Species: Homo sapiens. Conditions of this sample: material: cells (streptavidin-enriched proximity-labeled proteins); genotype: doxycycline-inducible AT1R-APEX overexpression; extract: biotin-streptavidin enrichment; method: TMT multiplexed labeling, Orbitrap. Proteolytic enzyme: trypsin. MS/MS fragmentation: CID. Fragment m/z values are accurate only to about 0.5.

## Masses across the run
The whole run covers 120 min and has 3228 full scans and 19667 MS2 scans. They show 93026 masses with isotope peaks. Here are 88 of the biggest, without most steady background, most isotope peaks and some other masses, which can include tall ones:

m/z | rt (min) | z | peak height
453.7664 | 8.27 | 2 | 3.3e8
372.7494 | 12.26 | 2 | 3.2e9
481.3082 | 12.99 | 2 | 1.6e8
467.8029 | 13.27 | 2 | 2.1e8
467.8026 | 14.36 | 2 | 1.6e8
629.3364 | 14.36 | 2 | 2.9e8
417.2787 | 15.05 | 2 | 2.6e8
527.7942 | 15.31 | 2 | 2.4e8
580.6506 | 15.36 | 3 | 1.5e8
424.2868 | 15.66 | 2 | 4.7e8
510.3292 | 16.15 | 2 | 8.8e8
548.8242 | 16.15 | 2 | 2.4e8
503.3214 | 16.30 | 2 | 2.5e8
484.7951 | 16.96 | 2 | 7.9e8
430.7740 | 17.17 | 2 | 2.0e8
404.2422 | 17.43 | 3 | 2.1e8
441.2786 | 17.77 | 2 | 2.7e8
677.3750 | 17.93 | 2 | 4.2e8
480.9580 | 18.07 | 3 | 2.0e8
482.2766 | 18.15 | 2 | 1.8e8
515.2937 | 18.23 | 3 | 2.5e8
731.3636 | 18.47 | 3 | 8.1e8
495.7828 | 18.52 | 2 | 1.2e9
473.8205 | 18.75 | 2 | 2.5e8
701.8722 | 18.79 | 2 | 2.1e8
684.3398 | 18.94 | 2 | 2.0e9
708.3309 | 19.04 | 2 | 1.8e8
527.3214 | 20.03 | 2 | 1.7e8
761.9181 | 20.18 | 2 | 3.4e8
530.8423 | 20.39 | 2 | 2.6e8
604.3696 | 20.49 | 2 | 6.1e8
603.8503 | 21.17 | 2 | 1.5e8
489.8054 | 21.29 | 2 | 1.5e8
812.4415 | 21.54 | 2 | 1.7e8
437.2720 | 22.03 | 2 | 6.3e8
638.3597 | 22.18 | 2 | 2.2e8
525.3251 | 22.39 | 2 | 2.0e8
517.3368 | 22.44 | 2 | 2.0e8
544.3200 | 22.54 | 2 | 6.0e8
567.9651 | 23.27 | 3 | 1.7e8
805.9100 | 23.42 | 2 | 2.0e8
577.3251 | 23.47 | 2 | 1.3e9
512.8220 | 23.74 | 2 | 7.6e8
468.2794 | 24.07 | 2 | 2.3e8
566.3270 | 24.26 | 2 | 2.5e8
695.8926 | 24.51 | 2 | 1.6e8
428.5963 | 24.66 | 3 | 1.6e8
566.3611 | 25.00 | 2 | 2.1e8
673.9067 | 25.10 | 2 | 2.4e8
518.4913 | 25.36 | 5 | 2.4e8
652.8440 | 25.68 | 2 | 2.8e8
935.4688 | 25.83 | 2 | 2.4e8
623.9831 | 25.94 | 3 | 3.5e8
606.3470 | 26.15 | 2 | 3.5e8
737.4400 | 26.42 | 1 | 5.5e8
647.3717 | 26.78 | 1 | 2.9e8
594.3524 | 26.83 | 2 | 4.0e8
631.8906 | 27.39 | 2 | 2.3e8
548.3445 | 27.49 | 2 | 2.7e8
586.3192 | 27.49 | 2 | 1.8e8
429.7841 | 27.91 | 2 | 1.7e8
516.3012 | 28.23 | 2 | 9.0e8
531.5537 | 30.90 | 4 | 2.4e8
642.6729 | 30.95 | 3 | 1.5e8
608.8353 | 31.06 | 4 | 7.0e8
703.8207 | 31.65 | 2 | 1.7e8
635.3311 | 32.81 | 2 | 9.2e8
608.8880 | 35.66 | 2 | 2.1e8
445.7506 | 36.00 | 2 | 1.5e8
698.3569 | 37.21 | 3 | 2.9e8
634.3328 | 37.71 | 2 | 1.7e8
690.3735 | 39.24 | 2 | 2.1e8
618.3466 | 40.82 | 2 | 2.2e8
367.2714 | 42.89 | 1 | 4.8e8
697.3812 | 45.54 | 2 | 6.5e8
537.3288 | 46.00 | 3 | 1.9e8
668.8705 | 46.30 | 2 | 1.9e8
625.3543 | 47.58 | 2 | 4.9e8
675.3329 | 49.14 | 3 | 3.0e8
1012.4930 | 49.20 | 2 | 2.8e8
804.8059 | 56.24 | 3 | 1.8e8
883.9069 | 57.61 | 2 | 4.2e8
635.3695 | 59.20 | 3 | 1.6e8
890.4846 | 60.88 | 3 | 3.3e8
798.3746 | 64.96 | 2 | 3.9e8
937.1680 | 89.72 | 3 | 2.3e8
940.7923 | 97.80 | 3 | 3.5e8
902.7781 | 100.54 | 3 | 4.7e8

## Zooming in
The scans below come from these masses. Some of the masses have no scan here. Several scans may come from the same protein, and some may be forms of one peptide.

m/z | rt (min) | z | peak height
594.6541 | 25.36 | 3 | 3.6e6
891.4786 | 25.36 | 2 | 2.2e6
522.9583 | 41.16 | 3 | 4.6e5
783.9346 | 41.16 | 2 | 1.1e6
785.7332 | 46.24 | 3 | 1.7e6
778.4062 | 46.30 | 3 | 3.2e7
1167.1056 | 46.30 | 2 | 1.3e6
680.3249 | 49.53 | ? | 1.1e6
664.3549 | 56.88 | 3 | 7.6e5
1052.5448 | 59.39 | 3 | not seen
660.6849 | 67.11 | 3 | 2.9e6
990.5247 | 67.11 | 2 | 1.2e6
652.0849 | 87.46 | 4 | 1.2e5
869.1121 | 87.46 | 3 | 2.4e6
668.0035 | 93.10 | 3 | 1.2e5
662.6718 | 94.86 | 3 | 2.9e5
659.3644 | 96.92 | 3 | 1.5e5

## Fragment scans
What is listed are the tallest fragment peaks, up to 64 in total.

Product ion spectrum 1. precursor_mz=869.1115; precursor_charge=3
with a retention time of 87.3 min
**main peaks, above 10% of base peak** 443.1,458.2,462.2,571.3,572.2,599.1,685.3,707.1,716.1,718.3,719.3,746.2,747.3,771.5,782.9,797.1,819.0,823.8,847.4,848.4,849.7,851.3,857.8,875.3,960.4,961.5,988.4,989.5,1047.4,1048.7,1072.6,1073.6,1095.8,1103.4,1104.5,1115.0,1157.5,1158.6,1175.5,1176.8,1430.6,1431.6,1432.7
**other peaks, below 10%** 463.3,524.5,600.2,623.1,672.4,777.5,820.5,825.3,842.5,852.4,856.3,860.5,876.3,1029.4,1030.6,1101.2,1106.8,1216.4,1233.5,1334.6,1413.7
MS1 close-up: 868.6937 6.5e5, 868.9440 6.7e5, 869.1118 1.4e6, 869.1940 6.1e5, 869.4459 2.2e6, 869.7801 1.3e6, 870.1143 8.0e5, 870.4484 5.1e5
Fragment matches:
462.2  y4
599.1  y5 +H
746.2  y6 +F
875.3  y7 +E
988.4  y8 +L
1103.4  y9 +D
1430.6  y12 +PTE
716.1  y12(2+)
823.8  y14(2+) +SQ
458.2  b2 +[+229.1629]-LD
571.3  b3 +L
718.3  b4 +F
847.4  b5 +E
960.4  b6 +I
1047.4  b7 +S
1175.5  b8 +Q
1072.6  b16(2+)
1101.2  b17(2+) +G
1029.4  b7-H2O
1157.5  b8-H2O
1158.6  b8-NH3
463.3  y4 isotope
600.2  y5 isotope
719.3  b4 isotope
848.4  b5 isotope
Leading candidate: [+229.1629]-LDLFEISQPTEDLEFHGVMR (99%)
From: Afadin (AFDN, P55196)

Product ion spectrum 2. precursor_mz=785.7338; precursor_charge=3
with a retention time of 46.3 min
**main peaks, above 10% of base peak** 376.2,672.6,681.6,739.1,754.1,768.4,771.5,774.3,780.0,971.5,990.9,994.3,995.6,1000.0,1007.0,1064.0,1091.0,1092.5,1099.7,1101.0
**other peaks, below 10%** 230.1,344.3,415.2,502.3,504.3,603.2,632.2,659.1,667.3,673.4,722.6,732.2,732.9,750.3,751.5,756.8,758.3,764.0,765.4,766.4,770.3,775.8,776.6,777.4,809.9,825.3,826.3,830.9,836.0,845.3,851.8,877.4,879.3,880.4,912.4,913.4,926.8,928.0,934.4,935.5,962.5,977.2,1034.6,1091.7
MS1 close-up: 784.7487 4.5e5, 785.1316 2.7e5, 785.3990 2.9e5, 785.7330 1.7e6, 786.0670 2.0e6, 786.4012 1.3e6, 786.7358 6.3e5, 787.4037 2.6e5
Fragment matches: no ion series assigned
Leading candidate: none found

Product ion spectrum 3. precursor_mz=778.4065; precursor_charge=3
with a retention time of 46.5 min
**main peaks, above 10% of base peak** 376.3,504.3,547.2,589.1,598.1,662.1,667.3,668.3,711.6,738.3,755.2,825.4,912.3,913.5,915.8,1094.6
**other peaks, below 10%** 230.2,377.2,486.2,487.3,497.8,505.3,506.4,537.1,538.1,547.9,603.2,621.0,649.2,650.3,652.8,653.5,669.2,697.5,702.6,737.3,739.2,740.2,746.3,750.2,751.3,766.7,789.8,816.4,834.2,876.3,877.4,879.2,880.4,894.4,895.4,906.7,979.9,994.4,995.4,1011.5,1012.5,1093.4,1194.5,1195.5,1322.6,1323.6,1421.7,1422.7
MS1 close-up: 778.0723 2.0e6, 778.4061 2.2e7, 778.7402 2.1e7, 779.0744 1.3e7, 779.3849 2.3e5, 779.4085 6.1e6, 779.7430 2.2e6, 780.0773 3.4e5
Fragment matches:
376.3  y1 +K[+229.1629]
504.3  y2 +Q
667.3  y3 +Y
738.3  y4 +A
825.4  y5 +S
912.3  y6 +S
1011.5  y7 +V
603.2  b4
750.2  b5 +F
879.2  b6 +E
994.4  b7 +D
1093.4  b8 +V
547.2  b8(2+)
1194.5  b9 +T
598.1  b9(2+)
1322.6  b10 +Q
662.1  b10(2+)
1421.7  b11 +V
711.6  b11(2+)
755.2  b12(2+) +S
915.8  b15(2+) +SAY
650.3  y3-NH3
894.4  y6-H2O
652.8  b10-H2O(2+)
589.1  b9-H2O(2+) or b9-NH3(2+)
377.2  y1 isotope
505.3  y2 isotope
668.3  y3 isotope
739.2  y4 isotope
913.5  y6 isotope
1012.5  y7 isotope
Leading candidate: [+229.1629]-NASTFEDVTQVSSAYQK[+229.1629] (99%)
From: Src substrate cortactin (CTTN, Q14247)

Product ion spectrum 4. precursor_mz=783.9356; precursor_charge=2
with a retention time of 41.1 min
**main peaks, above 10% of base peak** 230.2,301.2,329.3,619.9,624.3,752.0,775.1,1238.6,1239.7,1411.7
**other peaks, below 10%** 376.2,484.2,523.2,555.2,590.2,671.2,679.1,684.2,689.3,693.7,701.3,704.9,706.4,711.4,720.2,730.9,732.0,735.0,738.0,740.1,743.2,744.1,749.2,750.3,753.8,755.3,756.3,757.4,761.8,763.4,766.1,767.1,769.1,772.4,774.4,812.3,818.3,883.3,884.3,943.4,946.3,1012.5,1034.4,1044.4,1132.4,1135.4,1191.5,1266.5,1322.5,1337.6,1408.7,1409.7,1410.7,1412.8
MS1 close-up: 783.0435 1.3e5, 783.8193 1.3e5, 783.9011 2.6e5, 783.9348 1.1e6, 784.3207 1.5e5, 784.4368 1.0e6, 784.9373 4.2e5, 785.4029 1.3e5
Fragment matches:
376.2  y1 +K[+229.1629]
523.2  y2 +F
624.3  y3 +T
755.3  y4 +M
883.3  y5 +Q
1012.5  y6 +E
1238.6  y8 +PE
619.9  y8(2+)
329.3  b1 +[+229.1629]-V
555.2  b3 +PE
684.2  b4 +E
812.3  b5 +Q
943.4  b6 +M
1044.4  b7 +T
1191.5  b8 +F
301.2  a1
775.1  parent-H2O(2+)
884.3  y5 isotope
1239.7  y8 isotope
Leading candidate: [+229.1629]-VPEEQMTFK[+229.1629] (99%)
From: Fibroblast growth factor receptor 2 (FGFR2, P21802)

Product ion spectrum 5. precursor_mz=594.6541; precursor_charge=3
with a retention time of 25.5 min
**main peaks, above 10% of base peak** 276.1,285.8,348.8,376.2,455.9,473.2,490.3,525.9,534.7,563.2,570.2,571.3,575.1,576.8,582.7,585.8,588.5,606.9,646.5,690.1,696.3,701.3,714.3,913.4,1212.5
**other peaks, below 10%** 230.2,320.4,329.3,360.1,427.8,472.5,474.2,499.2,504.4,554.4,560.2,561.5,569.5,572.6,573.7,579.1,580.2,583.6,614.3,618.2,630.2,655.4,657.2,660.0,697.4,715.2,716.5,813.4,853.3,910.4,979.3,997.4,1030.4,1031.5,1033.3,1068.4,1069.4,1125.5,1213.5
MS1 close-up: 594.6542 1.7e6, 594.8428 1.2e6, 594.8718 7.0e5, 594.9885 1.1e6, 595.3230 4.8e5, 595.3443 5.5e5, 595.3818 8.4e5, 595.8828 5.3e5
Fragment matches:
376.2  y1 +K[+229.1629]
473.2  y2 +P
570.2  y3 +P
285.8  y3(2+)
657.2  y4 +S
329.3  y4(2+)
714.3  y5 +G
582.7  y10(2+)
690.1  b4
853.3  b5 +Y
910.4  b6 +G
455.9  b6(2+)
997.4  b7 +S
499.2  b7(2+)
1068.4  b8 +A
534.7  b8(2+)
1125.5  b9 +G
563.2  b9(2+)
1212.5  b10 +S
606.9  b10(2+)
696.3  y5-H2O
979.3  b7-H2O
490.3  b7-H2O(2+)
525.9  b8-H2O(2+)
554.4  b9-H2O(2+)
588.5  parent-H2O(3+)
474.2  y2 isotope
571.3  y3 isotope
715.2  y5 isotope
1069.4  b8 isotope
1213.5  b10 isotope
Leading candidate: [+229.1629]-PEYAYGSAGSPPK[+229.1629] (99%)
From: Peptidyl-prolyl cis-trans isomerase FKBP4 (FKBP4, Q02790)

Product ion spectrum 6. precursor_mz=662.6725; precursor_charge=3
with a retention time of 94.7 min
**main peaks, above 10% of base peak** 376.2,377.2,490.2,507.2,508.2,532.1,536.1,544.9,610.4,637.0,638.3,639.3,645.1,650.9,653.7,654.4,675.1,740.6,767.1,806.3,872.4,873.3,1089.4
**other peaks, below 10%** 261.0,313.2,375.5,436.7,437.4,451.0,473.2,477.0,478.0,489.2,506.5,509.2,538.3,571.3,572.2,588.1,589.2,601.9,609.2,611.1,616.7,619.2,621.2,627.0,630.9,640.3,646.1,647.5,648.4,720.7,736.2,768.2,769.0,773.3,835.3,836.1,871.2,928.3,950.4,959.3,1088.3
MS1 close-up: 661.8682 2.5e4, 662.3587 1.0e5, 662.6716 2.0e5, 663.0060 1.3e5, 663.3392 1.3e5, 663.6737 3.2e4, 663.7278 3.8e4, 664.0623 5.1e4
Fragment matches:
376.2  y1 +K[+229.1629]
507.2  y2 +M
638.3  y3 +M
773.3  b5
872.4  b6 +V
436.7  b6(2+)
544.9  b8(2+) +SE
610.4  b9(2+) +M
675.1  b10(2+) +E
740.6  b11(2+) +M
806.3  b12(2+) +M
489.2  y2-H2O
490.2  y2-NH3
621.2  y3-NH3
377.2  y1 isotope
508.2  y2 isotope
Leading candidate: [+229.1629]-DLSDLVSEMEMMK[+229.1629] (99%)
From: Fibroblast growth factor receptor 2 (FGFR2, P21802) (or a close relative)

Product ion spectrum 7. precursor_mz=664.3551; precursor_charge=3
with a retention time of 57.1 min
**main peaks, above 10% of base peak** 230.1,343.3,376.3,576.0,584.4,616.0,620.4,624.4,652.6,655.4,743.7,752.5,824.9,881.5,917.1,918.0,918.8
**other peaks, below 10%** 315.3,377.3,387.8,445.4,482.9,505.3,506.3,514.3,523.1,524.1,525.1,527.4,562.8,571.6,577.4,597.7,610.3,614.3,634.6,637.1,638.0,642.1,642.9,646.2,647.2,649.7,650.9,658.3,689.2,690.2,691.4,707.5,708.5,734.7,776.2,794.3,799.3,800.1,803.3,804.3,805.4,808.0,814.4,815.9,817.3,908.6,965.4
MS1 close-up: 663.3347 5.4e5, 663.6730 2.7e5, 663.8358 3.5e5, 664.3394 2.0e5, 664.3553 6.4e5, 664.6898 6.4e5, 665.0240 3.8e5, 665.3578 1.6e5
Fragment matches:
376.3  y1 +K[+229.1629]
610.3  y3 +SF
752.5  y5 +AA
824.9  y13(2+)
343.3  b1 +[+229.1629]-L
527.4  b3 +PS
614.3  b4 +S
620.4  b9(2+)
505.3  y2-H2O
315.3  a1
377.3  y1 isotope
Leading candidate: [+229.1629]-LPSSPVYEDAASFK[+229.1629] and a sodium ion in place of a proton (+21.982 Da), position not fixed by the fragments (90%)
From: Src substrate cortactin (CTTN, Q14247)

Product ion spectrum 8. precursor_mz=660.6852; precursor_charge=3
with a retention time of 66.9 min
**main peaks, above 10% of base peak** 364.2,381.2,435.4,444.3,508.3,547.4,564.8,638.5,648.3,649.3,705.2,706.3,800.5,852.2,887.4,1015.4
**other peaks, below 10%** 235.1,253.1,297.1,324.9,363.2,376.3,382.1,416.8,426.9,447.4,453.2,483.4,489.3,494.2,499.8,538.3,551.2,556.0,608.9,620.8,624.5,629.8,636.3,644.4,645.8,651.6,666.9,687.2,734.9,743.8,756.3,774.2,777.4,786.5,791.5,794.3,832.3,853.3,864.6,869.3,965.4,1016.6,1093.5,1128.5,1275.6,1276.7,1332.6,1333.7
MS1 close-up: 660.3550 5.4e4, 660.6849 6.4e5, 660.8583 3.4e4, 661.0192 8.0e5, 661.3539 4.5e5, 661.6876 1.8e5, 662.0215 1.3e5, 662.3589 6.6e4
Fragment matches:
253.1  y2 +PH
381.2  y3 +Q
494.2  y4 +I
551.2  y5 +G
648.3  y6 +P
705.2  y7 +G
852.2  y8 +F
426.9  y8(2+)
965.4  y9 +L
483.4  y9(2+)
1093.5  y10 +Q
547.4  y10(2+)
774.2  b5
887.4  b6 +I
444.3  b6(2+)
1015.4  b7 +Q
508.3  b7(2+)
1128.5  b8 +L
564.8  b8(2+)
1275.6  b9 +F
638.5  b9(2+)
1332.6  b10 +G
666.9  b10(2+)
743.8  b12(2+) +PG
800.5  b13(2+) +I
864.6  b14(2+) +Q
363.2  y3-H2O
756.3  b5-H2O
382.1  y3 isotope
649.3  y6 isotope
706.3  y7 isotope
853.3  y8 isotope
1016.6  b7 isotope
1276.7  b9 isotope
1333.7  b10 isotope
Leading candidate: [+229.1629]-LDDNSIQLFGPGIQPH (99%)
From: Afadin (AFDN, P55196)

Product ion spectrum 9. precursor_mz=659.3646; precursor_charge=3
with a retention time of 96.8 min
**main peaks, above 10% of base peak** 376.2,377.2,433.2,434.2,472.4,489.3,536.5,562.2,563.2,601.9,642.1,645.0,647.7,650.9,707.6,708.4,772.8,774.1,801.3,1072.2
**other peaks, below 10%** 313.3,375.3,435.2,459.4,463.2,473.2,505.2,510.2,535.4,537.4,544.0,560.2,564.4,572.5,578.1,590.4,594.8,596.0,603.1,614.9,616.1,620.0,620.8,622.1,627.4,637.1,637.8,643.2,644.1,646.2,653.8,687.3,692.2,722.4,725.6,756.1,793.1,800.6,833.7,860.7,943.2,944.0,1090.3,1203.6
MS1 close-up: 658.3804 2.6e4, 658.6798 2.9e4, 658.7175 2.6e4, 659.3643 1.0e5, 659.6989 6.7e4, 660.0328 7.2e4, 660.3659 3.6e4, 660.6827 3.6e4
Fragment matches:
376.2  y1 +K[+229.1629]
433.2  y2 +G
562.2  y3 +E
1203.6  y9
472.4  b7(2+)
536.5  b8(2+) +Q
601.9  b9(2+) +M
708.4  b11(2+) +LV
772.8  b12(2+) +E
801.3  b13(2+) +G
377.2  y1 isotope
434.2  y2 isotope
563.2  y3 isotope
Leading candidate: [+229.1629]-GDLEEAVQMLVEGK[+229.1629] (99%)
From: CUE domain-containing protein 2 (CUEDC2, Q9H467)

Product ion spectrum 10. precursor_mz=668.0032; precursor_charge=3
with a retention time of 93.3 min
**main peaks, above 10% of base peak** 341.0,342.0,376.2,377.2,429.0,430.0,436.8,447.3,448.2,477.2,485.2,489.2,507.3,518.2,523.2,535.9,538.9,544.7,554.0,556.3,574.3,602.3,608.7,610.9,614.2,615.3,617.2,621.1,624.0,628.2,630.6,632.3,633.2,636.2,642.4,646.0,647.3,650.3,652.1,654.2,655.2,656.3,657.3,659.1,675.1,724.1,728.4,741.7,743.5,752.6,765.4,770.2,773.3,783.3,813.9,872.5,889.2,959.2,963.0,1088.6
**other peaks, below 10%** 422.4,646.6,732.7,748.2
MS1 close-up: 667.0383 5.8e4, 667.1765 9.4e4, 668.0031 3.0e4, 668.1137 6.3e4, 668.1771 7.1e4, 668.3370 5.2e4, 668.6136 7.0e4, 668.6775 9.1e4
Against scan 6, this peptide measures about 15.99 Da heavier. Recurring here: scan 6's b6, b6(2+), b8(2+), y1 and y2. Moved by the same mass, divided by the ion's charge: scan 6's b12(2+) to 813.9, y3 to 654.2.
Fragment matches:
376.2  y1 +K[+229.1629]
507.3  y2 +M
654.2  y3 +M[+15.9949]
783.3  y4 +E
615.3  y8(2+)
872.5  b6
436.8  b6(2+)
1088.6  b8 +SE
544.7  b8(2+)
813.9  b12(2+)
489.2  y2-H2O
430.0  a2
773.3  b5 or y11(2+)
377.2  y1 isotope
655.2  y3 isotope
Leading candidate: [+229.1629]-DLSDLVSEMEM[+15.9949]MK[+229.1629] (80%); alternatively [+229.1629]-DLSDLVSEMEMM[+15.9949]K[+229.1629] (15%)
From: Fibroblast growth factor receptor 2 (FGFR2, P21802) (or a close relative)

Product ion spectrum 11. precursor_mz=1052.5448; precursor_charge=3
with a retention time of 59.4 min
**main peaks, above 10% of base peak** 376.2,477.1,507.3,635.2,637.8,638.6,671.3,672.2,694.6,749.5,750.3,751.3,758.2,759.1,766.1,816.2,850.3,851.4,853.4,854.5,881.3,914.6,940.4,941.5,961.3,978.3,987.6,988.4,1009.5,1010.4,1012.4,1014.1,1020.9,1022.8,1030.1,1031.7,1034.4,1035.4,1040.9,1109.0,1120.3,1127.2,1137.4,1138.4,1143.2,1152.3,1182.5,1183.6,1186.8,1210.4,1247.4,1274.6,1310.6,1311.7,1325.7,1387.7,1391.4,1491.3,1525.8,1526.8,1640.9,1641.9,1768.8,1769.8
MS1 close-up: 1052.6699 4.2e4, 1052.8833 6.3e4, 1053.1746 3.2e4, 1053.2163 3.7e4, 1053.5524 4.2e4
Fragment matches:
376.2  y1 +K[+229.1629]
507.3  y2 +M
635.2  y3 +Q
853.4  y5 +SM
940.4  y6 +S
1182.5  y8 +EI
1310.6  y9 +Q
1525.8  y11 +SQ
1768.8  y13 +QD
671.3  b4
1009.5  b7 +PLQ
1274.6  b9 +QH
637.8  b9(2+)
1387.7  b10 +L
694.6  b10(2+)
816.2  b12(2+) +QD
987.6  b15(2+) +SQQ
1109.0  b17(2+) +EI
1152.3  b18(2+) +S
751.3  b5-NH3
749.5  b11-H2O(2+)
914.6  b14-H2O(2+)
1143.2  b18-H2O(2+)
672.2  b4 isotope
854.5  y5 isotope
1010.4  b7 isotope
1183.6  y8 isotope
1311.7  y9 isotope
1526.8  y11 isotope
1769.8  y13 isotope
Leading candidate: [+229.1629]-AQLEPLQQHLQDSQQEISSMQMK[+229.1629] (99%)
From: Epidermal growth factor receptor substrate 15 (EPS15, P42566)

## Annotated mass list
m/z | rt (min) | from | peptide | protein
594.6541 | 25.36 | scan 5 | [+229.1629]-PEYAYGSAGSPPK[+229.1629] | FKBP4
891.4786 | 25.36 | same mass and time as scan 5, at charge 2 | [+229.1629]-PEYAYGSAGSPPK[+229.1629] | FKBP4
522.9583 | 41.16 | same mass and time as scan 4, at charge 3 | [+229.1629]-VPEEQMTFK[+229.1629] | FGFR2
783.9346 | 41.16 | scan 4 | [+229.1629]-VPEEQMTFK[+229.1629] | FGFR2
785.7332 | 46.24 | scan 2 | unlabelled | -
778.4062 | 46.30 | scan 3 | [+229.1629]-NASTFEDVTQVSSAYQK[+229.1629] | CTTN
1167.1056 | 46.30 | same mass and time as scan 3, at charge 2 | [+229.1629]-NASTFEDVTQVSSAYQK[+229.1629] | CTTN
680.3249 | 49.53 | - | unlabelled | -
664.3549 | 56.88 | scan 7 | [+229.1629]-LPSSPVYEDAASFK[+229.1629] plus a sodium ion in place of a proton (+21.982 Da), site not determined | CTTN
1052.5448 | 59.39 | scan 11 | [+229.1629]-AQLEPLQQHLQDSQQEISSMQMK[+229.1629] | EPS15
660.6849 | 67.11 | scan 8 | [+229.1629]-LDDNSIQLFGPGIQPH | AFDN
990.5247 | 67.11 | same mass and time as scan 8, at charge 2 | [+229.1629]-LDDNSIQLFGPGIQPH | AFDN
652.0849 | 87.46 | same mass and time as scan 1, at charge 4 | [+229.1629]-LDLFEISQPTEDLEFHGVMR | AFDN
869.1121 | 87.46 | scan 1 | [+229.1629]-LDLFEISQPTEDLEFHGVMR | AFDN
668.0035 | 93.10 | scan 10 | [+229.1629]-DLSDLVSEMEM[+15.9949]MK[+229.1629] (site uncertain) | FGFR2 (or a close relative)
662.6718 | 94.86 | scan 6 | [+229.1629]-DLSDLVSEMEMMK[+229.1629] | FGFR2 (or a close relative)
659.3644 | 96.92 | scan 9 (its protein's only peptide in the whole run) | [+229.1629]-GDLEEAVQMLVEGK[+229.1629] | CUEDC2 (rests on one peptide)

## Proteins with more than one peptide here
- Scans 1 and 8: 2 peptides of Afadin (AFDN, P55196). These scans cover residues 25-44 and 433-448 of its 1824 residues.
- Scans 3 and 7: 2 peptides of Src substrate cortactin (CTTN, Q14247). These scans cover residues 320-336 and 415-428 of its 550 residues.
- Scans 4, 6 and 10: 2 peptides of Fibroblast growth factor receptor 2 (FGFR2, P21802). These scans cover residues 527-539 and 593-601 of its 821 residues. 1 of the peptides could also come from a close relative.